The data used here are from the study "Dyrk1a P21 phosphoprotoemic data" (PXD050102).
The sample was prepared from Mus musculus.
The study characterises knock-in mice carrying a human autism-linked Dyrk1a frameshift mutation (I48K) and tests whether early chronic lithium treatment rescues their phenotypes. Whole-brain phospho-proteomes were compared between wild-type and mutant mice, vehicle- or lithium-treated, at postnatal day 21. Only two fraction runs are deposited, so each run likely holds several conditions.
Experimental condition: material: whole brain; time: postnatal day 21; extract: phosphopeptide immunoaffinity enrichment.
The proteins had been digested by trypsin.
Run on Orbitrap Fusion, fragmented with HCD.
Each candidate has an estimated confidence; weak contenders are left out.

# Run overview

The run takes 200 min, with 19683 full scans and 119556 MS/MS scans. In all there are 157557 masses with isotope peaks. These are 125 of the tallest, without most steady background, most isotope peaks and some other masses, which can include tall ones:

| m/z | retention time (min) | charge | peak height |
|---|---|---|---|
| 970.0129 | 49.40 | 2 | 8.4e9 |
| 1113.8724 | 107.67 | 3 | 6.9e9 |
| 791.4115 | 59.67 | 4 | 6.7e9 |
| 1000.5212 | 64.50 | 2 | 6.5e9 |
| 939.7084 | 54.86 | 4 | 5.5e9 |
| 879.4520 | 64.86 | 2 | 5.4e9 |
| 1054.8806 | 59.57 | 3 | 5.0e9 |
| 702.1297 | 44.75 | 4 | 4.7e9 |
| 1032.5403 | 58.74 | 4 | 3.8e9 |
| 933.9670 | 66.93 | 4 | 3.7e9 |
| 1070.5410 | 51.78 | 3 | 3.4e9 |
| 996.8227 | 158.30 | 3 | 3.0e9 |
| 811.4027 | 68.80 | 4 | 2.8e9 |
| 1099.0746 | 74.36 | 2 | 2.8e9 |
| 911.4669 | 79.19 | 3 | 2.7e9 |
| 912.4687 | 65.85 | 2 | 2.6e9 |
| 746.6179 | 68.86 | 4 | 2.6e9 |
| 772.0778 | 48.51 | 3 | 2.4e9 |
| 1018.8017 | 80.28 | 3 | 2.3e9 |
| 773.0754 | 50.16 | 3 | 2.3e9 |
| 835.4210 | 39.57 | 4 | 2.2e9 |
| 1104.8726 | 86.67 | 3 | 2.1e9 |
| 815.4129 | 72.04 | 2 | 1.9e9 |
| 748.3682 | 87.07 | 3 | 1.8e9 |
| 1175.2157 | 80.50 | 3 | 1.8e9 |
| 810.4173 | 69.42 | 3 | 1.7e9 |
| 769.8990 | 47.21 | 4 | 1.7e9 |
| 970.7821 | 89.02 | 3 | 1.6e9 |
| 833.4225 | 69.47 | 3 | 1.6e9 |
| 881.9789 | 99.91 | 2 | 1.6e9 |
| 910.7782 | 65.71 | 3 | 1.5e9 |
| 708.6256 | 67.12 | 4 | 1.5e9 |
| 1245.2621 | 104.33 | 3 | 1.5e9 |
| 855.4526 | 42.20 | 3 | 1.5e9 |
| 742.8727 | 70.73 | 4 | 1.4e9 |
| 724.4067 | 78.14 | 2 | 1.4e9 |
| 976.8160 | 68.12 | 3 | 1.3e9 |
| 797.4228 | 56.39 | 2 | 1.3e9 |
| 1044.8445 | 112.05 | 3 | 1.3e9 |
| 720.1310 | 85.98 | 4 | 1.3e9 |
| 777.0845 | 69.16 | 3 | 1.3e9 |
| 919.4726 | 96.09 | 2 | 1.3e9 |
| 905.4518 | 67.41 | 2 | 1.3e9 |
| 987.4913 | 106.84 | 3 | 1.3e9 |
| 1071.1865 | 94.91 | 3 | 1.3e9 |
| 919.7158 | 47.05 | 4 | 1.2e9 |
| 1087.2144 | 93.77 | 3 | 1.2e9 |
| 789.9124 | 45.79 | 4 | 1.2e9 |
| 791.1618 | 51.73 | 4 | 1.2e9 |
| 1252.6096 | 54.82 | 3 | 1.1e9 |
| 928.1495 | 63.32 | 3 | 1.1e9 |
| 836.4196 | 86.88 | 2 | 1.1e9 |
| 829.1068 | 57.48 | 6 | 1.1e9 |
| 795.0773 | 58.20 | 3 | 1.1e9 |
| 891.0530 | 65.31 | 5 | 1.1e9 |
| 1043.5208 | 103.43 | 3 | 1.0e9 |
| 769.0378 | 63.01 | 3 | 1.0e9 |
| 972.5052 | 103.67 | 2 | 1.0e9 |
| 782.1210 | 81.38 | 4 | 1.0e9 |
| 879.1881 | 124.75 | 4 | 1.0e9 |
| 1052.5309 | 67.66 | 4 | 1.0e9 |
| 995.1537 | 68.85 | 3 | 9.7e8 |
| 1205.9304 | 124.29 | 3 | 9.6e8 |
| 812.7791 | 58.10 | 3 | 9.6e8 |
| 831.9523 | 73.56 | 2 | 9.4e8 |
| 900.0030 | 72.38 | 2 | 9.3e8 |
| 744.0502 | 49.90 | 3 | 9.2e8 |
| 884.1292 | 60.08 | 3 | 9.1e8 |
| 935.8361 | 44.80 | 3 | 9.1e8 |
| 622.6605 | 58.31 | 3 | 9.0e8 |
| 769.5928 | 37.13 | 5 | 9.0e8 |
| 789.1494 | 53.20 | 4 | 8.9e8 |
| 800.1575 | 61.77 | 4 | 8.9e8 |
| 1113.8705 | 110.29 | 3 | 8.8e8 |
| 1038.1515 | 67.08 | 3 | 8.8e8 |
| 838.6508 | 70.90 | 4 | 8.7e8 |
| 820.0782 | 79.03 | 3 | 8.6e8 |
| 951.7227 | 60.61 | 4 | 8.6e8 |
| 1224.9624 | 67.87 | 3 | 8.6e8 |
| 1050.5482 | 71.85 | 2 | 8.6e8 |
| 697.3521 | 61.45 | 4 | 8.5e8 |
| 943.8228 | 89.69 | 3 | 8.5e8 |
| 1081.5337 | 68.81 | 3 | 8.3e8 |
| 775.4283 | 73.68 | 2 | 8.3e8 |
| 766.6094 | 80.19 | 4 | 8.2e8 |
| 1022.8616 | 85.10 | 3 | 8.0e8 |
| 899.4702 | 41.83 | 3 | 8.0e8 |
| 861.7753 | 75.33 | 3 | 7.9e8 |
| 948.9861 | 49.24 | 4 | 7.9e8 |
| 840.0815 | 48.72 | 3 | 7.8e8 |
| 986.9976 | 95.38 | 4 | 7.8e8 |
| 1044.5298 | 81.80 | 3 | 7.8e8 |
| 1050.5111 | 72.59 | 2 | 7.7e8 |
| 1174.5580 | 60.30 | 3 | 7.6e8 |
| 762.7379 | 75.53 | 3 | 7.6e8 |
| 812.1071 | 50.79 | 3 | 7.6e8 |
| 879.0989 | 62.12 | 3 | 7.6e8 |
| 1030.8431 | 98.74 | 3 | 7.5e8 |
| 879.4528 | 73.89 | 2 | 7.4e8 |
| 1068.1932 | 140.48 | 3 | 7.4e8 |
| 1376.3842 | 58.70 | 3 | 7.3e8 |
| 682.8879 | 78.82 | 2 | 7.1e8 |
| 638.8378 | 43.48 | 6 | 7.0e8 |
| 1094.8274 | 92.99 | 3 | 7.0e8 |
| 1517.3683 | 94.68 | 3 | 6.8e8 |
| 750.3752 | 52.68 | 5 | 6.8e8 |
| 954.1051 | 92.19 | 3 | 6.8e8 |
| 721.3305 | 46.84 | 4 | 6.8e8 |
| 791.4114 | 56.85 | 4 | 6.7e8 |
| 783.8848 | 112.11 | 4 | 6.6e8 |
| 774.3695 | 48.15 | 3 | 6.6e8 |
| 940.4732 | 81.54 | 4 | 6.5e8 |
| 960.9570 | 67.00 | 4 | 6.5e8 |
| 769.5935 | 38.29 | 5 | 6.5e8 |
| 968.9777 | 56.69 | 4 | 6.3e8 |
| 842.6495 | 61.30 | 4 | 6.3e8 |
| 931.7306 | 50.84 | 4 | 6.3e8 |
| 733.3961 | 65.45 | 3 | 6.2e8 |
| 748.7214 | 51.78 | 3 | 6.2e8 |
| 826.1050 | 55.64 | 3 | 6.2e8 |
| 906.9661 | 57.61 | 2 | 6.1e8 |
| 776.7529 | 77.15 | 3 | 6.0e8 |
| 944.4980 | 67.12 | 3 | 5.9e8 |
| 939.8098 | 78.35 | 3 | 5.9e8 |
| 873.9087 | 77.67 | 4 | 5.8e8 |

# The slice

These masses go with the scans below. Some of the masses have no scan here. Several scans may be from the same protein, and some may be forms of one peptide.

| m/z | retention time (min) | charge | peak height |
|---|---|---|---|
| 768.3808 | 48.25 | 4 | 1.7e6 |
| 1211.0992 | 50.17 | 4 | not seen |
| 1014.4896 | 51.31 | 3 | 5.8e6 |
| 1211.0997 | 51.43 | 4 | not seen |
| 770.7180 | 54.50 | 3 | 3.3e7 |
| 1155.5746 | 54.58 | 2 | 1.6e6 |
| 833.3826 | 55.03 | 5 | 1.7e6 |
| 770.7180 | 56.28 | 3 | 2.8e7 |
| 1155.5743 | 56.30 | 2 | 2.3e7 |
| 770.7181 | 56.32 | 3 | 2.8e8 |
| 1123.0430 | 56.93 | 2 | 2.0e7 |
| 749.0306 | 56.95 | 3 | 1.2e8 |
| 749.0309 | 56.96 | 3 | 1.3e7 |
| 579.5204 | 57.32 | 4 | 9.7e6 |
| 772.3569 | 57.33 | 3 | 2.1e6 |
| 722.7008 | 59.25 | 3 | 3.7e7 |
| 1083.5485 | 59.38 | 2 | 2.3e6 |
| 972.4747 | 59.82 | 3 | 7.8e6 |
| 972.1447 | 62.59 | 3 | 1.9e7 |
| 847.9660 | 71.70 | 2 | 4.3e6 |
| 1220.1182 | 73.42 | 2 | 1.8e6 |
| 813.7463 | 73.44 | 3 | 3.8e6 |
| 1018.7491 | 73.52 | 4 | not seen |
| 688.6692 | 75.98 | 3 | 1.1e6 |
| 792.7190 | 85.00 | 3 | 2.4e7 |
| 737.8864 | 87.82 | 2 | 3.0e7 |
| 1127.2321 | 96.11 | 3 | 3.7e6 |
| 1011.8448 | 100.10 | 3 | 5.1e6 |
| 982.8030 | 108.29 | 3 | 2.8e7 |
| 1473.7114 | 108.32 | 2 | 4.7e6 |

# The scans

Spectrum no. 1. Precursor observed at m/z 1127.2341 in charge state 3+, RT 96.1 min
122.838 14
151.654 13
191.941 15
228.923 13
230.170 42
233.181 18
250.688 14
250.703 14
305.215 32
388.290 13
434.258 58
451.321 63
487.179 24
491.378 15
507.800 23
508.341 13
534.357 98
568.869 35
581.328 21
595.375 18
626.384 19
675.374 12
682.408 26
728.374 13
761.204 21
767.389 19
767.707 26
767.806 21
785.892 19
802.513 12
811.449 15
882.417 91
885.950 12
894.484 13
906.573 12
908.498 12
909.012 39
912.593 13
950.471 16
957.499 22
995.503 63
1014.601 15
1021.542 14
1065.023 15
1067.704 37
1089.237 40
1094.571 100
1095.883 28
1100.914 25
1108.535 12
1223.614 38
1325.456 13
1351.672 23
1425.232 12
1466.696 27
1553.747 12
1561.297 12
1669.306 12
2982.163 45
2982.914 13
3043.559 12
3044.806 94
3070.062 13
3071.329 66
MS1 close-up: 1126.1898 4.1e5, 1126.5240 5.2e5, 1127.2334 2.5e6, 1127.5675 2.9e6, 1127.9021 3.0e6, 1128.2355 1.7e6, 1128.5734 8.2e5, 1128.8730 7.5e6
Best candidate: (tmtpro)-EFGEDLVEQN(deam)SSYVQDS(ph)PSK(tmtpro)K(tmtpro)
ID confidence: 75%
Other contenders: (tmtpro)-EFGEDLVEQNSSYVQDS(ph)PSK(tmtpro)K(tmtpro) at M+1 10%
Source protein: mRNA cap guanine-N(7) methyltransferase (Rnmt, Q9D0L8)
Labelled peaks (first sequence): {"tag ion": 305.215, "b1": 434.258, "y1": 451.321, "y4^2": 534.357, "y5-98^2": 568.869, "b2": 581.328, "y6-98^2": 626.384, "y6^2": 675.374, "b4": 767.389, "b5": 882.417, "y11^2": 957.499, "b6": 995.503, "y4": 1067.704, "b7": 1094.571, "b8": 1223.614, "b9": 1351.672, "b10": 1466.696}

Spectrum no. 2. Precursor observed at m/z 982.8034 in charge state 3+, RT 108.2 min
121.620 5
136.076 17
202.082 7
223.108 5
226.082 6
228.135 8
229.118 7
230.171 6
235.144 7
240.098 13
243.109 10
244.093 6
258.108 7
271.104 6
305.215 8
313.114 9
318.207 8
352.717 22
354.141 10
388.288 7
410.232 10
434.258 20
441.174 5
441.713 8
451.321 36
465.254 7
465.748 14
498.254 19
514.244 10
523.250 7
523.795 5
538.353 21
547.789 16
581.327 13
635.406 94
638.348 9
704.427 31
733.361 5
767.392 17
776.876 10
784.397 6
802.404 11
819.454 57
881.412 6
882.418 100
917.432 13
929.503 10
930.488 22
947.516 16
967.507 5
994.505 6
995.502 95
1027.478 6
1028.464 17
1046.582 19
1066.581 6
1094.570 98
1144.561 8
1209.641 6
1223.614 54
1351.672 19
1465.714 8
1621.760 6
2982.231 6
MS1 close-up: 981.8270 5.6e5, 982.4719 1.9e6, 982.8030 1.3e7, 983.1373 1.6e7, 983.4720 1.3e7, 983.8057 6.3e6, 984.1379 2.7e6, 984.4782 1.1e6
Best candidate: (tmtpro)-EFGEDLVEQNSSYVQDS(ph)PSK(tmtpro)
ID confidence: 99%
Source protein: mRNA cap guanine-N(7) methyltransferase (Rnmt, Q9D0L8)
Labelled peaks: {"imm(Y)": 136.076, "internal-NS": 202.082, "internal-VQ": 228.135, "internal-DL": 229.118, "internal-EQ-18": 240.098, "internal-QN": 243.109, "internal-QD": 244.093, "internal-EQ": 258.108, "tag ion": 305.215, "y3^2": 318.207, "y4-98^2": 352.717, "y5-98^2": 410.232, "b1": 434.258, "y1": 451.321, "y6-18^2": 514.244, "y6^2": 523.250, "y7-98^2": 523.795, "y2": 538.353, "b2": 581.327, "y3": 635.406, "b3": 638.348, "y4-98": 704.427, "b4": 767.392, "y4-18": 784.397, "y4": 802.404, "y5-98": 819.454, "b5": 882.418, "y5": 917.432, "y6-98": 947.516, "a6": 967.507, "b6": 995.502, "y6-18": 1027.478, "y6-17": 1028.464, "y7-98": 1046.582, "a7": 1066.581, "b7": 1094.570, "y7": 1144.561, "y8-98": 1209.641, "b8": 1223.614, "b9": 1351.672, "b10": 1465.714, "b12-18": 1621.760}

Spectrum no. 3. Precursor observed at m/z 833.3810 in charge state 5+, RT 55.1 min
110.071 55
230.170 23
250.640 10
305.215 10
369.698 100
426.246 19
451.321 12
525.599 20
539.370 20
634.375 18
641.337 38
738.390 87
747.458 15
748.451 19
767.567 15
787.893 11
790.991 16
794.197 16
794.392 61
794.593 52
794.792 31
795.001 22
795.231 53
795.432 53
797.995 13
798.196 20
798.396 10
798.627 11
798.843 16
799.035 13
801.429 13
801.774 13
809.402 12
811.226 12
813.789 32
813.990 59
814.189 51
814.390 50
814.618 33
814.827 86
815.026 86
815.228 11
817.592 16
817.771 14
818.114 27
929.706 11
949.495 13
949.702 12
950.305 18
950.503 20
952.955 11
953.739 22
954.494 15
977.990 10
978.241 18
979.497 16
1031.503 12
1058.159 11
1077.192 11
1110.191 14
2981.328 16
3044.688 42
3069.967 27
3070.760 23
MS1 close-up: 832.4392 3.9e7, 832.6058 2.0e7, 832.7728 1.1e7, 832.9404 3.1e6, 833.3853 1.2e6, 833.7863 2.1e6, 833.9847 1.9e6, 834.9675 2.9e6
Best candidate: (tmtpro)-ESLLS(ph)GEGK(tmtpro)GS(ph)TDDEAEDSRPNSGTHPGASPGPR
ID confidence: 35%
Other contenders: (tmtpro)-ESLLS(ph)GEGK(tmtpro)GST(ph)DDEAEDSRPNSGTHPGASPGPR 20%
Source protein: Voltage-dependent T-type calcium channel subunit alpha-1H (Cacna1h, O88427), if the peptide is right
Labelled peaks (first sequence): {"imm(H)": 110.071, "tag ion": 305.215, "y8^2": 369.698, "y4": 426.246, "y16^3": 525.599, "b3": 634.375, "y7": 641.337, "y8": 738.390, "b4": 747.458, "y16^2": 787.893, "b9^2": 795.432, "precursor-98^5": 813.789, "precursor-98^5 13C": 813.990, "precursor-98^5 13C2": 814.189, "precursor-98^5 13C3": 814.390}

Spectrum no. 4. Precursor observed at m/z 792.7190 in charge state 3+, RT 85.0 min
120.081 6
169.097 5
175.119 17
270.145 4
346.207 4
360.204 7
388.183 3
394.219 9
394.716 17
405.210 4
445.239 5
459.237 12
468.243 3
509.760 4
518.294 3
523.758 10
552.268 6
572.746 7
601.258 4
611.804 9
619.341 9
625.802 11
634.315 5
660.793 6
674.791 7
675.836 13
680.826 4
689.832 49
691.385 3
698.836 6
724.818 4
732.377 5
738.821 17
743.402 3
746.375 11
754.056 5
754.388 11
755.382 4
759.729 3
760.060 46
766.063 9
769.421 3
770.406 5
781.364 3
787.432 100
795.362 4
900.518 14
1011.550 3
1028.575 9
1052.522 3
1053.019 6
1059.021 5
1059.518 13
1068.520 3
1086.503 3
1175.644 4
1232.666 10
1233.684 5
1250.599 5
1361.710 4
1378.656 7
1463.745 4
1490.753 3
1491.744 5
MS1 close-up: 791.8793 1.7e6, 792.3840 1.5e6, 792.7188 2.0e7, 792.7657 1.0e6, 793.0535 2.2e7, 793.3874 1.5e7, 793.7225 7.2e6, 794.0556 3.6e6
Best candidate: (tmtpro)-REES(ph)EEGFQIPATITER
ID confidence: 99%
Source protein: Serine/threonine-protein kinase DCLK1 (Dclk1, Q9JLM8)
Labelled peaks: {"imm(F)": 120.081, "internal-PA": 169.097, "y1": 175.119, "internal-PAT": 270.145, "b3^2": 360.204, "y3-17": 388.183, "y7^2": 394.219, "b4-98^2": 394.716, "y3": 405.210, "b5-98^2": 459.237, "y4": 518.294, "b6-98^2": 523.758, "b7-98^2": 552.268, "b6^2": 572.746, "b7^2": 601.258, "y5": 619.341, "b8-98^2": 625.802, "b8^2": 674.791, "b9-98^2": 689.832, "b9^2": 738.821, "b10-98^2": 746.375, "precursor-98^3": 760.060, "y7-18": 769.421, "y7-17": 770.406, "y7": 787.432, "b10^2": 795.362, "y8": 900.518, "y9-17": 1011.550, "y9": 1028.575, "b16-98^2": 1052.522, "b16-98^2 13C": 1053.019, "y10": 1175.644, "y11": 1232.666, "b8-98": 1250.599, "y12": 1361.710, "b9-98": 1378.656, "y13": 1490.753, "b10-98": 1491.744}

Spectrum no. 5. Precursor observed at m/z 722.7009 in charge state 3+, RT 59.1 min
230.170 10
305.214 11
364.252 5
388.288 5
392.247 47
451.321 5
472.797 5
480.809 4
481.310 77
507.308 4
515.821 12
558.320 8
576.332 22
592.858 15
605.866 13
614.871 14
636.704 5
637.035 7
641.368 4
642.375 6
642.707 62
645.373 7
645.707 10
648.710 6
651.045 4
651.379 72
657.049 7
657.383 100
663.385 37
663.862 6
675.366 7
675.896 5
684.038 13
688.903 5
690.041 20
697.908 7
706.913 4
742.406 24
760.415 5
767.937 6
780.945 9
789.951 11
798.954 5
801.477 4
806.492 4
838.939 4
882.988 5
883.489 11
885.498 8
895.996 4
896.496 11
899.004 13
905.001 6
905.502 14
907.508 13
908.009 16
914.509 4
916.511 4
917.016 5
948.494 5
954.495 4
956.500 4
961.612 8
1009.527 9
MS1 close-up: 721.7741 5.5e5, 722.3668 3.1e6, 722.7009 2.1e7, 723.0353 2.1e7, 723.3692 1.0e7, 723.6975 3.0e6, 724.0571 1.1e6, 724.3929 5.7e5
Best candidate: (tmtpro)-SPSPS(ph)PTS(ph)PGSLRK(tmtpro)
ID confidence: 80%
Other contenders: (tmtpro)-SPS(ph)PSPTS(ph)PGSLRK(tmtpro) 5%
Source protein: Serine/threonine-protein kinase DCLK1 (Dclk1, Q9JLM8)
Labelled peaks (first sequence): {"tag ion": 305.214, "a1": 364.252, "b1": 392.247, "y1": 451.321, "y6-17^2": 472.797, "y6^2": 481.310, "y7-98^2": 515.821, "b3-18": 558.320, "b3": 576.332, "y9-98^2": 614.871, "y9^2": 663.862, "precursor-98^3": 690.041, "b5-98": 742.406, "y13-98^2": 838.939, "y6": 961.612}

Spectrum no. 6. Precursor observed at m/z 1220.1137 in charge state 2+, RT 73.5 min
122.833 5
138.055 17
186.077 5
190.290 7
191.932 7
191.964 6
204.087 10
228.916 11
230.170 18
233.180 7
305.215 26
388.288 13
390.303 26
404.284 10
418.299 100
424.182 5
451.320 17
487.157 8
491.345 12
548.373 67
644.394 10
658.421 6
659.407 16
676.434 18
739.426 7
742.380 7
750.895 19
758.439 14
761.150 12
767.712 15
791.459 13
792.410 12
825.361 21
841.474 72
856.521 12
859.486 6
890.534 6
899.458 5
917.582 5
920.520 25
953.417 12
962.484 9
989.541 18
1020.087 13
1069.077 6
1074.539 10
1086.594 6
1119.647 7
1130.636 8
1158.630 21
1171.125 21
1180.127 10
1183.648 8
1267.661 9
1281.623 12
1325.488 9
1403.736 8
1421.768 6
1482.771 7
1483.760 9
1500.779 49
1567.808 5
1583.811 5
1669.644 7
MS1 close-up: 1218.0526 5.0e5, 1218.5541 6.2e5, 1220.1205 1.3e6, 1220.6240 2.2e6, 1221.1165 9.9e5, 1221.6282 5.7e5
Best candidate: (tmtpro)-LPENT(ph)PPC(cam)QQVDQPK(tmtpro)
ID confidence: 99%
Source protein: mRNA cap guanine-N(7) methyltransferase (Rnmt, Q9D0L8)
Labelled peaks: {"tag ion": 305.215, "a1": 390.303, "b1": 418.299, "y1": 451.320, "y2": 548.373, "b3": 644.394, "y3-18": 658.421, "y3-17": 659.407, "y3": 676.434, "y10-17^2": 742.380, "y10^2": 750.895, "b4": 758.439, "y4": 791.459, "y11-98^2": 792.410, "b5-98": 841.474, "y5": 890.534, "y14-98^2": 962.484, "precursor-98^2": 1171.125, "y9": 1403.736, "y10-18": 1482.771, "y10-17": 1483.760, "y10": 1500.779, "y11-98": 1583.811}

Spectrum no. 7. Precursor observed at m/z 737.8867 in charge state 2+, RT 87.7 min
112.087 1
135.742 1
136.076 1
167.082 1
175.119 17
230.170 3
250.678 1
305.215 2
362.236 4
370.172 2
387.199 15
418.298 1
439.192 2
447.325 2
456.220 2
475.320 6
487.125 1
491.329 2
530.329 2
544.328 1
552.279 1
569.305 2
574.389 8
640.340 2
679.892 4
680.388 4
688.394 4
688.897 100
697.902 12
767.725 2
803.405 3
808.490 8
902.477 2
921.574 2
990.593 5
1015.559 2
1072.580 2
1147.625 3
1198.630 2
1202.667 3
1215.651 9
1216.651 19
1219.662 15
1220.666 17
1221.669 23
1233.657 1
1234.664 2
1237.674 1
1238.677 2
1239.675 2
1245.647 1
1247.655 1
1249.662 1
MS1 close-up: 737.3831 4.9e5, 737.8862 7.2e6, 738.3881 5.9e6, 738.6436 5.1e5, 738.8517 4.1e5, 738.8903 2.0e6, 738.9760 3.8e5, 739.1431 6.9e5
Best candidate: (tmtpro)-GIVYAIS(ph)PDR
ID confidence: 99%
Source protein: Serine/threonine-protein kinase DCLK1 (Dclk1, Q9JLM8)
Labelled peaks: {"imm(R-17)": 112.087, "imm(Y)": 136.076, "y1": 175.119, "tag ion": 305.215, "b1": 362.236, "y3-17": 370.172, "y3": 387.199, "a2": 447.325, "y4-98": 456.220, "b2": 475.320, "y5-98": 569.305, "b3": 574.389, "y6-98": 640.340, "precursor-98^2": 688.897, "y7-98": 803.405, "b5": 808.490, "y8-98": 902.477, "b6": 921.574, "b7-98": 990.593, "y9-98": 1015.559, "b9-98": 1202.667}

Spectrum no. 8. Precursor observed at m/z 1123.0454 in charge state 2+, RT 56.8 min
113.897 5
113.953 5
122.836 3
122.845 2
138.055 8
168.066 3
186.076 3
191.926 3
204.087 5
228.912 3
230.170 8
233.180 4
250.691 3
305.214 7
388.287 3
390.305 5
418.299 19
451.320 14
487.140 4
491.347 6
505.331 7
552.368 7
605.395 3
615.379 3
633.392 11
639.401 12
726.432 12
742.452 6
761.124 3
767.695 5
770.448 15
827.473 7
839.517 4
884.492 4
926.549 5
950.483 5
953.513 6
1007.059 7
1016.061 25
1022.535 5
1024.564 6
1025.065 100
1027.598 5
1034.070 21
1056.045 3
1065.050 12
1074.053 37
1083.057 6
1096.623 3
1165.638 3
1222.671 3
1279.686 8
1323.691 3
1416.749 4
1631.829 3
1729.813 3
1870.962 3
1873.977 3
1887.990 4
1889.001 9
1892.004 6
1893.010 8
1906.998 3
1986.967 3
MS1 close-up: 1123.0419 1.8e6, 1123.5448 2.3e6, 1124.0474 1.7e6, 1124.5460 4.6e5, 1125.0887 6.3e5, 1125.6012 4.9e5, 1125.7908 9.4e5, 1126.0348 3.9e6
Best candidate: (tmtpro)-ISQHGGS(ph)S(ph)TSLSSTK(tmtpro)
ID confidence: 95%
Source protein: Serine/threonine-protein kinase DCLK1 (Dclk1, Q9JLM8)
Labelled peaks: {"tag ion": 305.214, "a1": 390.305, "b1": 418.299, "y1": 451.320, "b2": 505.331, "y2": 552.368, "a3": 605.395, "b3-18": 615.379, "b3": 633.392, "y3": 639.401, "y4": 726.432, "a4": 742.452, "b4": 770.448, "b5": 827.473, "y5": 839.517, "b6": 884.492, "y6": 926.549, "b7-98": 953.513, "y7": 1027.598, "precursor-98^2": 1074.053, "y8-98": 1096.623, "y14-98": 1729.813}

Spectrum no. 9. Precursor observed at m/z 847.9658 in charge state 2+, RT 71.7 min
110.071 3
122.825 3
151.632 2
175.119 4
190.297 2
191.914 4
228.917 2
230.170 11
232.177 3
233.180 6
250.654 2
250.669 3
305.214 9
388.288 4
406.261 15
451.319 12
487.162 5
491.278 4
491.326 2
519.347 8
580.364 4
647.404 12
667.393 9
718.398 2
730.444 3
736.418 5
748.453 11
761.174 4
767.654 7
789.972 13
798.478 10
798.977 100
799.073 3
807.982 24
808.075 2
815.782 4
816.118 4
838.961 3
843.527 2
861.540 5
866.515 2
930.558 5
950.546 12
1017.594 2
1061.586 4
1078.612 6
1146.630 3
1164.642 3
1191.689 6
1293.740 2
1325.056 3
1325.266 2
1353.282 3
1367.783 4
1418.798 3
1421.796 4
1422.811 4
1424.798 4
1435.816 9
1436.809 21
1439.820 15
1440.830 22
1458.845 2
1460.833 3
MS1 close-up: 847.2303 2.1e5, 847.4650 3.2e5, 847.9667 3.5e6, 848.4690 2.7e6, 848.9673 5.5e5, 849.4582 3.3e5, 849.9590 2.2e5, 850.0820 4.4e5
Best candidate: (tmtpro)-TLQTLS(ph)SEK(tmtpro)
ID confidence: 99%
Source protein: Serine/threonine-protein kinase DCLK1 (Dclk1, Q9JLM8)
Labelled peaks: {"tag ion": 305.214, "b1": 406.261, "y1": 451.319, "b2": 519.347, "y2": 580.364, "b3": 647.404, "y3": 667.393, "b4-18": 730.444, "y4-98": 736.418, "b4": 748.453, "precursor-98^2": 798.977, "precursor-18^2": 838.961, "b5-18": 843.527, "b5": 861.540, "b6-98": 930.558, "y6-98": 950.546, "b7-98": 1017.594, "y7-98": 1078.612, "b8-98": 1146.630, "y8-98": 1191.689}

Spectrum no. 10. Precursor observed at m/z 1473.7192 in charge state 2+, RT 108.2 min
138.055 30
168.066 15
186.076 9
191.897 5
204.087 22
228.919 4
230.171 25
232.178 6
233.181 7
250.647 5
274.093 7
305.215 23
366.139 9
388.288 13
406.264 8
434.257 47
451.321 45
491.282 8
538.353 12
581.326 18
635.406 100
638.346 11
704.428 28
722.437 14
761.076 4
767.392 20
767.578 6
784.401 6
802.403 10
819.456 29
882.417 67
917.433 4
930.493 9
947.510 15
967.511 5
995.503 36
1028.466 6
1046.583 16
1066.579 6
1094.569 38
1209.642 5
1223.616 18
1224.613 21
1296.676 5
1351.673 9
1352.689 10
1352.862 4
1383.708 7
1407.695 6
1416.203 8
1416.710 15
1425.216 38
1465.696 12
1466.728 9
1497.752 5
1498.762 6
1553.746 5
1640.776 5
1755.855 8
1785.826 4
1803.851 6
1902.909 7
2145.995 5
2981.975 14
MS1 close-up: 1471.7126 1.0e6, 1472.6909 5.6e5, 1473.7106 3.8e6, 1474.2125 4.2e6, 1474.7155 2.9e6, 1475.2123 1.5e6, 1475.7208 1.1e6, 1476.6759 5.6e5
The same neutral mass as scan 2, in a different charge state and at about the same time. The peaks in common include that scan's b7, b8, b9, y1, y2, y3, y4 and y5.
Best candidate: (tmtpro)-EFGEDLVEQNSSYVQDS(ph)PSK(tmtpro)
ID confidence: 90%
Source protein: mRNA cap guanine-N(7) methyltransferase (Rnmt, Q9D0L8)
Labelled peaks: {"tag ion": 305.215, "a1": 406.264, "b1": 434.257, "y1": 451.321, "y2": 538.353, "b2": 581.326, "y3": 635.406, "b3": 638.346, "y4-98": 704.428, "b4": 767.392, "y4-18": 784.401, "y4": 802.403, "y5-98": 819.456, "b5": 882.417, "y5": 917.433, "y6-98": 947.510, "a6": 967.511, "b6": 995.503, "y6-17": 1028.466, "y7-98": 1046.583, "a7": 1066.579, "b7": 1094.569, "y8-98": 1209.642, "b8": 1223.616, "b8 13C": 1224.613, "y9-98": 1296.676, "b9": 1351.673, "y10-98": 1383.708, "y11-98": 1497.752, "y11-98 13C": 1498.762, "b13-17": 1785.826}

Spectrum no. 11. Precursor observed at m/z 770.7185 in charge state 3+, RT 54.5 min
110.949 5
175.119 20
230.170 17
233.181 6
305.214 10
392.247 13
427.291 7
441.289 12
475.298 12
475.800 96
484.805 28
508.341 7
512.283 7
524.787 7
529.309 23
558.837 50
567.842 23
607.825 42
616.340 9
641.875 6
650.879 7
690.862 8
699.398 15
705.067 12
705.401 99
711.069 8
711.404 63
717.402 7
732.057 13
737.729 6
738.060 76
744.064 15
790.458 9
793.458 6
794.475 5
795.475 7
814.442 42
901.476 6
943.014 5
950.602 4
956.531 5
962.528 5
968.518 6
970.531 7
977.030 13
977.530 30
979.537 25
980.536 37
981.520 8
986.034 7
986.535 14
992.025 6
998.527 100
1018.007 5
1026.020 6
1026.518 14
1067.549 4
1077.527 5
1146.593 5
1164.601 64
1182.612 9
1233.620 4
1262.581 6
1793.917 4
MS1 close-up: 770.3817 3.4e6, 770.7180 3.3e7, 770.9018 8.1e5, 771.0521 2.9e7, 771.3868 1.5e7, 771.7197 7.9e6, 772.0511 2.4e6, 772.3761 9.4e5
Best candidate: (tmtpro)-SGK(tmtpro)S(ph)PS(ph)PSPTSPGSLR
ID confidence: 99%
Source protein: Serine/threonine-protein kinase DCLK1 (Dclk1, Q9JLM8)
Labelled peaks: {"y1": 175.119, "tag ion": 305.214, "b1": 392.247, "b3^2": 441.289, "b4-98^2": 475.800, "y5-17": 512.283, "b4^2": 524.787, "y5": 529.309, "b6-98^2": 607.825, "y6": 616.340, "precursor-98^3": 738.060, "y8": 814.442, "y9": 901.476, "y10": 998.527, "y11-98": 1067.549, "y12-98": 1164.601, "y12": 1262.581}

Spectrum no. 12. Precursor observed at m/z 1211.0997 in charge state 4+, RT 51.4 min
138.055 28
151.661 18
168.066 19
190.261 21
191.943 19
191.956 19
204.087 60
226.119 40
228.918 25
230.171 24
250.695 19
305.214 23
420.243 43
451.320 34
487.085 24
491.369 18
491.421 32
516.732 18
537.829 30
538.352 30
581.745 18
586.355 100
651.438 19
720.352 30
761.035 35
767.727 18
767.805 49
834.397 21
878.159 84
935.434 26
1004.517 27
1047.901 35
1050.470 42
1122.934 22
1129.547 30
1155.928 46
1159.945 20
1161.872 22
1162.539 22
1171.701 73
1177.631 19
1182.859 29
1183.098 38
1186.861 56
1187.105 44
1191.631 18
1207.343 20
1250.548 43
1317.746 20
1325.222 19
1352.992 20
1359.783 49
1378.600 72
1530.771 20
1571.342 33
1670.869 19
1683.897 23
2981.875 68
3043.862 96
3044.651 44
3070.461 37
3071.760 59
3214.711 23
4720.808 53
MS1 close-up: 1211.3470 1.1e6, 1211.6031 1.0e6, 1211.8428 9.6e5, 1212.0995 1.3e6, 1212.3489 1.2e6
Best candidate: (tmtpro)-DGGGENTDEAQPQPQSQS(ph)PSSNK(tmtpro)RPSNSTPPPTQLSK(tmtpro)
ID confidence: 40%
Other contenders: (tmtpro)-DGGGENTDEAQPQPQS(ph)QSPSSNK(tmtpro)RPSNSTPPPTQLSK(tmtpro) 10%; (tmtpro)-DGGGENTDEAQPQPQSQSPSSNK(tmtpro)RPS(ph)NSTPPPTQLSK(tmtpro) 10%; (tmtpro)-DGGGENTDEAQPQPQSQSPS(ph)SNK(tmtpro)RPSNSTPPPTQLSK(tmtpro) 10%
Source protein: Serine/threonine-protein phosphatase 2A 56 kDa regulatory subunit (Ppp2r5d, Q7TNL5), if the peptide is right
Labelled peaks (first sequence): {"tag ion": 305.214, "b1": 420.243, "y1": 451.320, "y7^2": 537.829, "y2": 538.352, "y8^2": 586.355, "y3": 651.438, "b5": 720.352, "b6": 834.397, "b7": 935.434, "b8": 1050.470, "y25^3": 1122.934, "y8": 1171.701, "b10": 1250.548, "y10": 1359.783, "b11": 1378.600, "y25^2": 1683.897}

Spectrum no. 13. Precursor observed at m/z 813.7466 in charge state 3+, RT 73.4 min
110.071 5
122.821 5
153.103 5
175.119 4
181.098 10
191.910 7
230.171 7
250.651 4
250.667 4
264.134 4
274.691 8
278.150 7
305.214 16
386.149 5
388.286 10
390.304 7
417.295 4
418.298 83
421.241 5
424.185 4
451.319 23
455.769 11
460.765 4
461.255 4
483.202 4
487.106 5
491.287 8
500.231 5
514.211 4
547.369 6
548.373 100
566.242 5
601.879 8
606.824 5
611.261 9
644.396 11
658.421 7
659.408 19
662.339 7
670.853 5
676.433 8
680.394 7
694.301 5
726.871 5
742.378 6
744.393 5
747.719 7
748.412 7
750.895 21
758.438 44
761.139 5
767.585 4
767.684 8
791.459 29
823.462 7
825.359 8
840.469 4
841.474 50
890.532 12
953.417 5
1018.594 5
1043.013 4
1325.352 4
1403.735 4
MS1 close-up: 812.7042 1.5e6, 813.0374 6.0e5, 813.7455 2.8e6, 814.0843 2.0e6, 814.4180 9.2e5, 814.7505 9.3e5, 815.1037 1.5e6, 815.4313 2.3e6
Same neutral mass as scan 6, at another charge and at about the same time. Recurring here: scan 6's b4, y1, y2, y3, y4, y5, y9 and y10^2.
Best candidate: (tmtpro)-LPENT(ph)PPC(cam)QQVDQPK(tmtpro)
ID confidence: 99%
Source protein: mRNA cap guanine-N(7) methyltransferase (Rnmt, Q9D0L8)
Labelled peaks: {"y2^2": 274.691, "tag ion": 305.214, "internal-PC(cam)Q": 386.149, "a1": 390.304, "b1": 418.298, "y1": 451.319, "internal-PPC(cam)Q": 483.202, "internal-PC(cam)QQ": 514.211, "y2": 548.373, "internal-PPC(cam)QQ": 611.261, "b3": 644.396, "y3-18": 658.421, "y3-17": 659.408, "y3": 676.433, "y10-17^2": 742.378, "y10^2": 750.895, "b4": 758.438, "y4": 791.459, "b5-98": 841.474, "y5": 890.532, "y6": 1018.594, "y9": 1403.735}

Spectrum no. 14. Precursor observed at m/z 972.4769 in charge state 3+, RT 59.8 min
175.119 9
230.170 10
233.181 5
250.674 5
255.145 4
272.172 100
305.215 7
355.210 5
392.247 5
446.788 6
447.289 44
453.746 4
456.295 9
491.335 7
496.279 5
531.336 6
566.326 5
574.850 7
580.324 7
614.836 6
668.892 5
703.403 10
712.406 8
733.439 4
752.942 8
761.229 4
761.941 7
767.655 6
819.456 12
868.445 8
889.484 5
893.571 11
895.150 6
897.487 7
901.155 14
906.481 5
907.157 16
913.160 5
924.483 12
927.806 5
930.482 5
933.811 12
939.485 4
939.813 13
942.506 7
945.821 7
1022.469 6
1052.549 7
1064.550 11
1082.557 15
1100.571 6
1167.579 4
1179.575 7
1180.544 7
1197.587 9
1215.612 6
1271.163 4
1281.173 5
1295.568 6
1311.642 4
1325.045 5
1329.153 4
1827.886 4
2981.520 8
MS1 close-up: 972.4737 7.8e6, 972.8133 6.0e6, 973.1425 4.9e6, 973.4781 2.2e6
Best candidate: (tmtpro)-SK(tmtpro)S(ph)PASTSSVNGTPGSQLST(ph)PR at M+1
ID confidence: 80%
Source protein: Serine/threonine-protein kinase DCLK1 (Dclk1, Q9JLM8), if the peptide is right
Labelled peaks: {"y1": 175.119, "y2-17": 255.145, "y2": 272.172, "tag ion": 305.215, "y3-98": 355.210, "b1": 392.247, "b3-98^2": 447.289, "b3^2": 496.279, "b5-98^2": 531.336, "b6-98^2": 574.850, "b5^2": 580.324, "b6-18^2": 614.836, "b8-98^2": 668.892, "b9-98^2": 712.406, "b10-98^2": 761.941, "b3-98": 893.571, "y9-98": 924.483, "precursor-98^3": 939.485, "precursor-98^3 13C": 939.813, "y9": 1022.469, "y11-98": 1082.557, "y11": 1180.544}

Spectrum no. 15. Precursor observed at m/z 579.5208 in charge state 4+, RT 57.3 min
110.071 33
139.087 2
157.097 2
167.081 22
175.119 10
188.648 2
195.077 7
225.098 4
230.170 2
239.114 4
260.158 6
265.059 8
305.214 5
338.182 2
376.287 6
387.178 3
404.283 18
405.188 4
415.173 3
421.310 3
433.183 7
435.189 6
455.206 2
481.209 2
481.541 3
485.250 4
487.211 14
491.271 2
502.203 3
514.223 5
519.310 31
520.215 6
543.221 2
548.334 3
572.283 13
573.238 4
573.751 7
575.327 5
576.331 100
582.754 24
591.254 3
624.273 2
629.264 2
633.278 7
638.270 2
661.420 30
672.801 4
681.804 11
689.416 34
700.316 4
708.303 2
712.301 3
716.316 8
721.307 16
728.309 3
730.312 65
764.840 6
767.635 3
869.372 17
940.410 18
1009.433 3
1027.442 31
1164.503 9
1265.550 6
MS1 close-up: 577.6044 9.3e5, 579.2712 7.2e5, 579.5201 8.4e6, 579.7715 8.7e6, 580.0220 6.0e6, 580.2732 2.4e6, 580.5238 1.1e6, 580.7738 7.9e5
Best candidate: (tmtpro)-VN(deam)GLPS(ph)PTHSAHC(cam)SFYR
ID confidence: 90%
Source protein: Serine/threonine-protein kinase DCLK1 (Dclk1, Q9JLM8)
Labelled peaks: {"imm(H)": 110.071, "y1": 175.119, "internal-HS": 225.098, "internal-TH": 239.114, "internal-PS(ph)": 265.059, "tag ion": 305.214, "y2": 338.182, "a1": 376.287, "b1": 404.283, "y6^2": 435.189, "y3": 485.250, "y8^2": 514.223, "b2": 519.310, "a3": 548.334, "y4": 572.283, "y9-18^2": 573.751, "b3": 576.331, "y9^2": 582.754, "y10-18^2": 624.273, "y10^2": 633.278, "a4": 661.420, "y11-18^2": 672.801, "y11^2": 681.804, "b4": 689.416, "y12-98^2": 716.316, "y13-98^2": 764.840, "y6": 869.372, "y7": 940.410, "y8-18": 1009.433, "y8": 1027.442, "y9": 1164.503, "y10": 1265.550}

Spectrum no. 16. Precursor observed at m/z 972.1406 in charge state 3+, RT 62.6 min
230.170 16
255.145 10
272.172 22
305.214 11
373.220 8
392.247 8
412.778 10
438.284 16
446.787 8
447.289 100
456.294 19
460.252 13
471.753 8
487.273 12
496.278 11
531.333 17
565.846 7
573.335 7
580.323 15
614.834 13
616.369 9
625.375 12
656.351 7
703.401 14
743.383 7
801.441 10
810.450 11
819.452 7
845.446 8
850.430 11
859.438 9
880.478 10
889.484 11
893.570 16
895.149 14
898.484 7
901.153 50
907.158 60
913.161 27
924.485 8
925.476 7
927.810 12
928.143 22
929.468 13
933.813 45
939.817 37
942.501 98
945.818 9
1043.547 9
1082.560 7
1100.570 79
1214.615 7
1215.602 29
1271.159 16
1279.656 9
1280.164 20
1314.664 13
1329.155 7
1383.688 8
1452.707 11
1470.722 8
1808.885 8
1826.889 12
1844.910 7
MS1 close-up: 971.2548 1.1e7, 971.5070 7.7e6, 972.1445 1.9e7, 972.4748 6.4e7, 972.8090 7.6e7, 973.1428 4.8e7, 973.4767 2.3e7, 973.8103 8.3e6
Best candidate: (tmtpro)-SK(tmtpro)S(ph)PAS(ph)TSSVNGTPGSQLSTPR
ID confidence: 75%
Other contenders: (tmtpro)-SK(tmtpro)S(ph)PASTS(ph)SVNGTPGSQLSTPR 15%; (tmtpro)-SK(tmtpro)S(ph)PASTSS(ph)VNGTPGSQLSTPR 10%
Source protein: Serine/threonine-protein kinase DCLK1 (Dclk1, Q9JLM8)
Labelled peaks (first sequence): {"y2-17": 255.145, "y2": 272.172, "tag ion": 305.214, "y3": 373.220, "b1": 392.247, "b2^2": 412.778, "b3-98^2": 447.289, "y4": 460.252, "y9^2": 471.753, "b3-18^2": 487.273, "b3^2": 496.278, "b5-98^2": 531.333, "y5": 573.335, "b5^2": 580.323, "b6-98^2": 614.834, "y8": 845.446, "b3-98": 893.570, "y9-18": 924.485, "y9-17": 925.476, "y9": 942.501, "y10": 1043.547, "y11-18": 1082.560, "y11": 1100.570, "y12": 1214.615, "y14-17": 1383.688, "y15-17": 1470.722}

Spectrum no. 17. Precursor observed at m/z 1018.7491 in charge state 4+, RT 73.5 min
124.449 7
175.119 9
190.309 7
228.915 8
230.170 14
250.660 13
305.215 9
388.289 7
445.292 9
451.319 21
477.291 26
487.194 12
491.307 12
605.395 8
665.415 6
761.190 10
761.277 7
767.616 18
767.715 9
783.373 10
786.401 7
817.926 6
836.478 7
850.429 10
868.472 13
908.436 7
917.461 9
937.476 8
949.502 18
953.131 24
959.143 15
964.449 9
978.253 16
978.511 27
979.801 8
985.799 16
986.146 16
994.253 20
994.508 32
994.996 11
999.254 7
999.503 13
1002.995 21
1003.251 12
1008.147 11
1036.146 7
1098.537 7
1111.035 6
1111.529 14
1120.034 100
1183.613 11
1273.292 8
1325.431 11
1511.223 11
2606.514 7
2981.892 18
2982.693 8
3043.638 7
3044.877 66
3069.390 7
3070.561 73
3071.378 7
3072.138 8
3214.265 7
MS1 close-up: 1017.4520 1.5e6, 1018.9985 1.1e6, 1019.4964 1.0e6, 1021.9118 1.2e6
Best candidate: (tmtpro)-K(tmtpro)M(ox)S(ph)PPC(cam)ISIDPPTEDEGSSRPPAAEGGNTTLR
ID confidence: 60%
Source protein: Voltage-dependent T-type calcium channel subunit alpha-1H (Cacna1h, O88427), if the peptide is right
Labelled peaks: {"y1": 175.119, "tag ion": 305.215, "b3-98^2": 477.291, "y17^2": 850.429, "b10-98^2": 868.472, "b10^2": 917.461, "precursor-98^4": 994.253, "precursor-98^4 13C": 994.508, "y22-18^2": 1111.035, "y22-17^2": 1111.529, "y22^2": 1120.034, "y12": 1183.613, "y29^2": 1511.223}

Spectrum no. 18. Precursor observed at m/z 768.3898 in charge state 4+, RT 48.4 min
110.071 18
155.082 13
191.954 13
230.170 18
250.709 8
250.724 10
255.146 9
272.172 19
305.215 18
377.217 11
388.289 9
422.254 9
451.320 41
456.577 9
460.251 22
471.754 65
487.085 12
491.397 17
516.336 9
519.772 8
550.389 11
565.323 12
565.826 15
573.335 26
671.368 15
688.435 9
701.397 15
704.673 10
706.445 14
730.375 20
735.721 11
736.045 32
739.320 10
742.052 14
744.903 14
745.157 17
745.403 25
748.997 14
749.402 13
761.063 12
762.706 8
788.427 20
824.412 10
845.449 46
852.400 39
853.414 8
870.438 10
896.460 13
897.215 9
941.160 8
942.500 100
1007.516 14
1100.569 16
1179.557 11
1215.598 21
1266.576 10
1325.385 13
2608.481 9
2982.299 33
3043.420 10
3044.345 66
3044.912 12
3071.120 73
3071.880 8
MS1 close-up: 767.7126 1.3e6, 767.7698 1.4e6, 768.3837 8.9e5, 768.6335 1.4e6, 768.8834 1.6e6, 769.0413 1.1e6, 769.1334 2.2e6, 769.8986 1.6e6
Best candidate: (tmtpro)-RS(ph)K(tmtpro)S(ph)PASTSSVNGTPGSQLSTPR
ID confidence: 75%
Source protein: Serine/threonine-protein kinase DCLK1 (Dclk1, Q9JLM8), if the peptide is right
Labelled peaks: {"y2-17": 255.146, "y2": 272.172, "tag ion": 305.215, "y4": 460.251, "y9^2": 471.754, "b4-98^2": 565.323, "b4-98^2 13C": 565.826, "y5": 573.335, "y6": 701.397, "y7": 788.427, "y8": 845.449, "y9": 942.500, "y11": 1100.569}

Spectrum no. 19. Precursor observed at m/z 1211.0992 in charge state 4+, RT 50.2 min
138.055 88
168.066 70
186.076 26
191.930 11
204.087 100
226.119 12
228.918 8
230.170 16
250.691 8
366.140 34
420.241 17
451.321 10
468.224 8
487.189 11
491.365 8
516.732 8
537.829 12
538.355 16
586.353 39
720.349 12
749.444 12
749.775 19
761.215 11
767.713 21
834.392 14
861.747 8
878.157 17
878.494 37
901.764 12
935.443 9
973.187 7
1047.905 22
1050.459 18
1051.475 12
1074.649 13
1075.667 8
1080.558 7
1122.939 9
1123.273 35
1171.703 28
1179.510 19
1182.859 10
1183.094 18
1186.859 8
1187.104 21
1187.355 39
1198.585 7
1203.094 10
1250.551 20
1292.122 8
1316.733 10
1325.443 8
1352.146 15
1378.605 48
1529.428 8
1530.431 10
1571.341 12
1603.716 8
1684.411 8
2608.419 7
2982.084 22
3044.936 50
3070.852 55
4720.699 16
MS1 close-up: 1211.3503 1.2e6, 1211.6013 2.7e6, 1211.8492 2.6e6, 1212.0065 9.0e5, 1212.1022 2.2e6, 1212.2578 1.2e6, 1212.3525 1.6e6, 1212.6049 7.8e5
Best candidate: (tmtpro)-DGGGENTDEAQPQPQSQS(ph)PSSNK(tmtpro)RPSNSTPPPTQLSK(tmtpro)
ID confidence: 35%
Other contenders: (tmtpro)-DGGGENTDEAQPQPQSQSPSSNK(tmtpro)RPSNST(ph)PPPTQLSK(tmtpro) 10%; (tmtpro)-DGGGENTDEAQPQPQS(ph)QSPSSNK(tmtpro)RPSNSTPPPTQLSK(tmtpro) 10%; (tmtpro)-DGGGENTDEAQPQPQSQSPSSNK(tmtpro)RPS(ph)NSTPPPTQLSK(tmtpro) 10%
Source protein: Serine/threonine-protein phosphatase 2A 56 kDa regulatory subunit (Ppp2r5d, Q7TNL5), if the peptide is right
Labelled peaks (first sequence): {"b1": 420.241, "y1": 451.321, "y7^2": 537.829, "y2": 538.355, "y8^2": 586.353, "b5": 720.349, "y15^3": 749.444, "y15^3 13C": 749.775, "b6": 834.392, "b7": 935.443, "b8": 1050.459, "y7": 1074.649, "y8": 1171.703, "b9": 1179.510, "b10": 1250.551, "b11": 1378.605, "b13": 1603.716}

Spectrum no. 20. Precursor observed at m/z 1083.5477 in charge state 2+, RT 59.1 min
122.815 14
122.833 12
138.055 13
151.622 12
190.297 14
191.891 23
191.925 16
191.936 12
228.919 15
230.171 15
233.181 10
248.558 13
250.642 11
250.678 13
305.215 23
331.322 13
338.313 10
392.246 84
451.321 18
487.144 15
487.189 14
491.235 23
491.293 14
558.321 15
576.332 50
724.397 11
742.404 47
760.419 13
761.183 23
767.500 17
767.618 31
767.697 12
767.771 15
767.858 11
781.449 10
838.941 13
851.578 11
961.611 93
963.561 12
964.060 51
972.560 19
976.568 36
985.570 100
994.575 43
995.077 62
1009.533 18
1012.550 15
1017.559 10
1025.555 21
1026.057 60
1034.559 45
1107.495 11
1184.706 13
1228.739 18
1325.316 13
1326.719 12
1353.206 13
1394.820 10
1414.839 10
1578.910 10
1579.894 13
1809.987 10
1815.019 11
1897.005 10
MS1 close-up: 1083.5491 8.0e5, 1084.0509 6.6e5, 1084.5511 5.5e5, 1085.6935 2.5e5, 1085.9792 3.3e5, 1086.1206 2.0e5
Best candidate: (tmtpro)-SPSPS(ph)PTS(ph)PGSLRK(tmtpro)
ID confidence: 85%
Source protein: Serine/threonine-protein kinase DCLK1 (Dclk1, Q9JLM8)
Labelled peaks: {"tag ion": 305.215, "b1": 392.246, "y1": 451.321, "b3-18": 558.321, "b3": 576.332, "b5-98": 742.404, "y13-98^2": 838.941, "y6": 961.611, "precursor-98^2": 1034.559, "b8-98": 1107.495, "y9-98": 1228.739, "y9": 1326.719}

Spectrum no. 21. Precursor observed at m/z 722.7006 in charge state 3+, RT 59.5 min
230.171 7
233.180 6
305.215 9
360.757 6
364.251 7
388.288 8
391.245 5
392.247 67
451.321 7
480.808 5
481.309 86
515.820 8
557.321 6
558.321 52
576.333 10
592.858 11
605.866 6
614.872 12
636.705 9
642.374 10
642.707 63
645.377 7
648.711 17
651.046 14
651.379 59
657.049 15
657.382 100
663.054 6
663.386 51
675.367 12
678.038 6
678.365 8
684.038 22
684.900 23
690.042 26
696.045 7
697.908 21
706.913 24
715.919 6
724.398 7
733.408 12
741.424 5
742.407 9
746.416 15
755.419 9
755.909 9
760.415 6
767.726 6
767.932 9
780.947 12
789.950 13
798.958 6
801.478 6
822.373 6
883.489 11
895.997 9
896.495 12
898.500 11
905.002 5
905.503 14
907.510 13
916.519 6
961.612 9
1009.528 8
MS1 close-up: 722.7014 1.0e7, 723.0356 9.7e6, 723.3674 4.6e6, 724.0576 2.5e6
The same neutral mass as scan 20, at another charge and at about the same time. A modification may sit on another residue here, which would move the fragments between the two sites. Shared peaks include that scan's b1, y1 and y6.
Best candidate: (tmtpro)-SPS(ph)PSPTS(ph)PGSLRK(tmtpro)
ID confidence: 80%
Other contenders: (tmtpro)-SPSPS(ph)PTS(ph)PGSLRK(tmtpro) 10%
Source protein: Serine/threonine-protein kinase DCLK1 (Dclk1, Q9JLM8)
Labelled peaks (first sequence): {"tag ion": 305.215, "y3^2": 360.757, "a1": 364.251, "b1": 392.247, "y1": 451.321, "y6^2": 481.309, "y7-98^2": 515.820, "b3-98": 558.321, "y9-98^2": 614.872, "precursor-98^3": 690.042, "y11-98^2": 706.913, "b5-98": 742.407, "y11^2": 755.909, "b5-18": 822.373, "y6": 961.612}

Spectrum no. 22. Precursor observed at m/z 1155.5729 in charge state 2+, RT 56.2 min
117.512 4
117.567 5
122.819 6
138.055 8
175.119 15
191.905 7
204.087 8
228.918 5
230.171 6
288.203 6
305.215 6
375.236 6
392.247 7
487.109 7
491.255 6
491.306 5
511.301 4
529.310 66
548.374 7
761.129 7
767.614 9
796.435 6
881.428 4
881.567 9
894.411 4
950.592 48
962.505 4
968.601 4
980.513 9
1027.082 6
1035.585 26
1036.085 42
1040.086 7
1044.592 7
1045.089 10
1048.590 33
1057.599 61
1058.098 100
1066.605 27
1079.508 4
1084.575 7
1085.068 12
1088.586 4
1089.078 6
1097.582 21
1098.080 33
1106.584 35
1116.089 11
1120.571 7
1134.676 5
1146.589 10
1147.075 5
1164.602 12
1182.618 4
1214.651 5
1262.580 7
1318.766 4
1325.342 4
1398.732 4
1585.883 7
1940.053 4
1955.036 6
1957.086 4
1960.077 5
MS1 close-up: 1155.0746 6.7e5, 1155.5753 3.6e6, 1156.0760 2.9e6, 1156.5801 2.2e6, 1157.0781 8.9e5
The same neutral mass as scan 11, in a different charge state, but 2 min later. A modification may sit on another residue here, which would move the fragments between the two sites. The peaks in common include that scan's b1, y1, y5 and y12.
Best candidate: (tmtpro)-SGK(tmtpro)S(ph)PSPSPTS(ph)PGSLR
ID confidence: 95%
Source protein: Serine/threonine-protein kinase DCLK1 (Dclk1, Q9JLM8)
Labelled peaks: {"y1": 175.119, "y2": 288.203, "tag ion": 305.215, "y3": 375.236, "b1": 392.247, "y5-18": 511.301, "y5": 529.310, "y8-98": 796.435, "b3": 881.567, "y8": 894.411, "b4-98": 950.592, "y10-98": 980.513, "precursor-98^2": 1106.584, "b6-98": 1134.676, "y12-98": 1164.602, "b6-18": 1214.651, "y12": 1262.580, "b8-98": 1318.766, "b8-18": 1398.732}

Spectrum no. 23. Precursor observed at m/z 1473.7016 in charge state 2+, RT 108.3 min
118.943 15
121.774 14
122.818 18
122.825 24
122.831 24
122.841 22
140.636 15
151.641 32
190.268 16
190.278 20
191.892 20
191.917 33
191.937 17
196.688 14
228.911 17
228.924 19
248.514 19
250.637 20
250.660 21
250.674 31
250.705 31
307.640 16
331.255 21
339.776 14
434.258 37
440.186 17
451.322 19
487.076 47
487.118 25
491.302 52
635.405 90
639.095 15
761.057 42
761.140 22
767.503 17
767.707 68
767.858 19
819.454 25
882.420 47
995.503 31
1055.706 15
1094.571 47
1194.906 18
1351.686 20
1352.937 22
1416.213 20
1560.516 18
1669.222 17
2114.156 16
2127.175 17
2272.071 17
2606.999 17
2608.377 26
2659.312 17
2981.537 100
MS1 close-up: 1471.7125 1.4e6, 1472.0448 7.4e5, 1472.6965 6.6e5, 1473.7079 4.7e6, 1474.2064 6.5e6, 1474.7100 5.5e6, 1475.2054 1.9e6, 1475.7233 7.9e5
Same neutral mass as scan 2, in a different charge state and at about the same time. Shared peaks include scan 2's b1, b5, b6, b7, b9, y1 and y3.
Best candidate: (tmtpro)-EFGEDLVEQNSSYVQDS(ph)PSK(tmtpro)
ID confidence: 90%
Source protein: mRNA cap guanine-N(7) methyltransferase (Rnmt, Q9D0L8)
Labelled peaks: {"b1": 434.258, "y1": 451.322, "y3": 635.405, "y5-98": 819.454, "b5": 882.420, "b6": 995.503, "b7": 1094.571, "b9": 1351.686}

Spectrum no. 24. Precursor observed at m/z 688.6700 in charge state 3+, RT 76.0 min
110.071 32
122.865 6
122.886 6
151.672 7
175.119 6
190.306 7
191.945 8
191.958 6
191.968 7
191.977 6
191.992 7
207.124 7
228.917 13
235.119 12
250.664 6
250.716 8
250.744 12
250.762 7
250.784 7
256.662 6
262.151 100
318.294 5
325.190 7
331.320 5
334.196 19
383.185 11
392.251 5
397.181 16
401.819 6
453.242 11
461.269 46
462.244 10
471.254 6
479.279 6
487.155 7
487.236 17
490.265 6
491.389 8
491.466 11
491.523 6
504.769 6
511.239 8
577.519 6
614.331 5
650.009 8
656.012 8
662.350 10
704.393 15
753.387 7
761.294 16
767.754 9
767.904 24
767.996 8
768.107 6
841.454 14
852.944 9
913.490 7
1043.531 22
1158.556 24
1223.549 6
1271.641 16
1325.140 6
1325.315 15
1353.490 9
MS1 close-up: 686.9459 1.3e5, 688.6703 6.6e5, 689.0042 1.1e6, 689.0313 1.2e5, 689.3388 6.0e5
Best candidate: (tmtpro)-SS(ph)PHLDMAHTLLDSR
ID confidence: 98%
Source protein: Voltage-dependent T-type calcium channel subunit alpha-1H (Cacna1h, O88427)
Labelled peaks: {"imm(H)": 110.071, "y1": 175.119, "internal-PH-28": 207.124, "internal-PH": 235.119, "y2": 262.151, "b1": 392.251, "b4^2": 397.181, "b2-98": 461.269, "b6-98^2": 462.244, "y4": 490.265, "b6^2": 511.239, "precursor-98^3": 656.012, "y6": 704.393, "y13^2": 753.387, "y7": 841.454, "b13-98^2": 852.944, "y9": 1043.531, "y10": 1158.556, "b8": 1223.549, "y11": 1271.641}

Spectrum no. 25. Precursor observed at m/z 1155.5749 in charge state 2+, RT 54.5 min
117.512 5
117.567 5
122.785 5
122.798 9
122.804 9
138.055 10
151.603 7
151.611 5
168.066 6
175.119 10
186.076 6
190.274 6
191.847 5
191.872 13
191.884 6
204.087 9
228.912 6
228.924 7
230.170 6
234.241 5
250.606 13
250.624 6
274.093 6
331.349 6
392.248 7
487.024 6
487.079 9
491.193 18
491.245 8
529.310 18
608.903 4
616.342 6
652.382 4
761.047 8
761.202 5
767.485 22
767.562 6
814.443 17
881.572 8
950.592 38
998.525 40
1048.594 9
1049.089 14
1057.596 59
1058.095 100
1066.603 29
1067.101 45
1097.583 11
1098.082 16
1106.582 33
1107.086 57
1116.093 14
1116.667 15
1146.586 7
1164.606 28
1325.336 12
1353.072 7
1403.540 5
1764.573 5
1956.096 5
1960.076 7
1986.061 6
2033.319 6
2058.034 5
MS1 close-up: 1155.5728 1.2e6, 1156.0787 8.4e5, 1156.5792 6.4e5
The same neutral mass as scan 11, in a different charge state and at about the same time. Recurring here: scan 11's b1, y1, y5, y6, y8 and y10.
Best candidate: (tmtpro)-SGK(tmtpro)S(ph)PS(ph)PSPTSPGSLR
ID confidence: 98%
Source protein: Serine/threonine-protein kinase DCLK1 (Dclk1, Q9JLM8)
Labelled peaks: {"y1": 175.119, "b1": 392.248, "y5": 529.310, "y6": 616.342, "y8": 814.443, "b3": 881.572, "b4-98": 950.592, "y10": 998.525, "precursor-98^2": 1106.582, "precursor-98^2 13C": 1107.086, "y12-98": 1164.606}

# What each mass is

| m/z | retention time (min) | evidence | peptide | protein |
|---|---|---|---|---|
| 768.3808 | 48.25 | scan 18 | (tmtpro)-RS(ph)K(tmtpro)S(ph)PASTSSVNGTPGSQLSTPR (uncertain) | Dclk1, if the peptide is right |
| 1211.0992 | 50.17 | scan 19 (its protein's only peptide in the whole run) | (tmtpro)-DGGGENTDEAQPQPQSQS(ph)PSSNK(tmtpro)RPSNSTPPPTQLSK(tmtpro) (only a guess) | Ppp2r5d, if the peptide is right (rests on one peptide) |
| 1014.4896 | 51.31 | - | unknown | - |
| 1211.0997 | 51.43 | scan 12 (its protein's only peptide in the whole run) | (tmtpro)-DGGGENTDEAQPQPQSQS(ph)PSSNK(tmtpro)RPSNSTPPPTQLSK(tmtpro) (only a guess) | Ppp2r5d, if the peptide is right (rests on one peptide) |
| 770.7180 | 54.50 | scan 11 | (tmtpro)-SGK(tmtpro)S(ph)PS(ph)PSPTSPGSLR | Dclk1 |
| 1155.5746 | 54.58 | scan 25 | (tmtpro)-SGK(tmtpro)S(ph)PS(ph)PSPTSPGSLR | Dclk1 |
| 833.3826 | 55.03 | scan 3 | (tmtpro)-ESLLS(ph)GEGK(tmtpro)GS(ph)TDDEAEDSRPNSGTHPGASPGPR (only a guess) | Cacna1h, if the peptide is right |
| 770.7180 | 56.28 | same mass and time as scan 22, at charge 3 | (tmtpro)-SGK(tmtpro)S(ph)PSPSPTS(ph)PGSLR | Dclk1 |
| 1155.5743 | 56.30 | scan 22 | (tmtpro)-SGK(tmtpro)S(ph)PSPSPTS(ph)PGSLR | Dclk1 |
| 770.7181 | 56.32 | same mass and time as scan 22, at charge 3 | (tmtpro)-SGK(tmtpro)S(ph)PSPSPTS(ph)PGSLR | Dclk1 |
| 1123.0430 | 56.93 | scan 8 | (tmtpro)-ISQHGGS(ph)S(ph)TSLSSTK(tmtpro) | Dclk1 |
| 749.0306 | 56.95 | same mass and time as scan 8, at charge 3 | (tmtpro)-ISQHGGS(ph)S(ph)TSLSSTK(tmtpro) | Dclk1 |
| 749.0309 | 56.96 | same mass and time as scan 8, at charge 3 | (tmtpro)-ISQHGGS(ph)S(ph)TSLSSTK(tmtpro) | Dclk1 |
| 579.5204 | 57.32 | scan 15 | (tmtpro)-VN(deam)GLPS(ph)PTHSAHC(cam)SFYR | Dclk1 |
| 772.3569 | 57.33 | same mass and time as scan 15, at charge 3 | (tmtpro)-VN(deam)GLPS(ph)PTHSAHC(cam)SFYR | Dclk1 |
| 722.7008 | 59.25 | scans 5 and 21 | (tmtpro)-SPS(ph)PSPTS(ph)PGSLRK(tmtpro) (site uncertain) | Dclk1 |
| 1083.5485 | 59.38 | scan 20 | (tmtpro)-SPSPS(ph)PTS(ph)PGSLRK(tmtpro) | Dclk1 |
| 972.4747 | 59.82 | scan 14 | (tmtpro)-SK(tmtpro)S(ph)PASTSSVNGTPGSQLST(ph)PR at M+1 (uncertain) | Dclk1, if the peptide is right |
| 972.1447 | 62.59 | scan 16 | (tmtpro)-SK(tmtpro)S(ph)PAS(ph)TSSVNGTPGSQLSTPR (site uncertain) | Dclk1 |
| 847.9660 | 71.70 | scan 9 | (tmtpro)-TLQTLS(ph)SEK(tmtpro) | Dclk1 |
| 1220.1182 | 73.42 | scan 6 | (tmtpro)-LPENT(ph)PPC(cam)QQVDQPK(tmtpro) | Rnmt |
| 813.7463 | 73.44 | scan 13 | (tmtpro)-LPENT(ph)PPC(cam)QQVDQPK(tmtpro) | Rnmt |
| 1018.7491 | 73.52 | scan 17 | (tmtpro)-K(tmtpro)M(ox)S(ph)PPC(cam)ISIDPPTEDEGSSRPPAAEGGNTTLR (uncertain) | Cacna1h, if the peptide is right |
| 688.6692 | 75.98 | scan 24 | (tmtpro)-SS(ph)PHLDMAHTLLDSR | Cacna1h |
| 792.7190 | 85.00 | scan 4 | (tmtpro)-REES(ph)EEGFQIPATITER | Dclk1 |
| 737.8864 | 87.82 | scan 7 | (tmtpro)-GIVYAIS(ph)PDR | Dclk1 |
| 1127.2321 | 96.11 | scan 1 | (tmtpro)-EFGEDLVEQN(deam)SSYVQDS(ph)PSK(tmtpro)K(tmtpro) (uncertain) | Rnmt |
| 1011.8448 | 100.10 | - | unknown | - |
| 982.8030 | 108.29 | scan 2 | (tmtpro)-EFGEDLVEQNSSYVQDS(ph)PSK(tmtpro) | Rnmt |
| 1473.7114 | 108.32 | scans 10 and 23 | (tmtpro)-EFGEDLVEQNSSYVQDS(ph)PSK(tmtpro) | Rnmt |

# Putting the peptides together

- Scans 1, 2, 6, 10, 13 and 23: 3 peptides of mRNA cap guanine-N(7) methyltransferase (Rnmt, Q9D0L8). These scans cover residues 30-44 and 48-68 of its 465 residues.
- Scans 4, 5, 7, 8, 9, 11, 15, 16, 20, 21, 22 and 25: 8 peptides of Serine/threonine-protein kinase DCLK1 (Dclk1, Q9JLM8). These scans cover residues 27-43, 46-54, 71-80, 305-343, 346-360 and 389-405 of its 756 residues. Scans 14 and 18 may belong here too.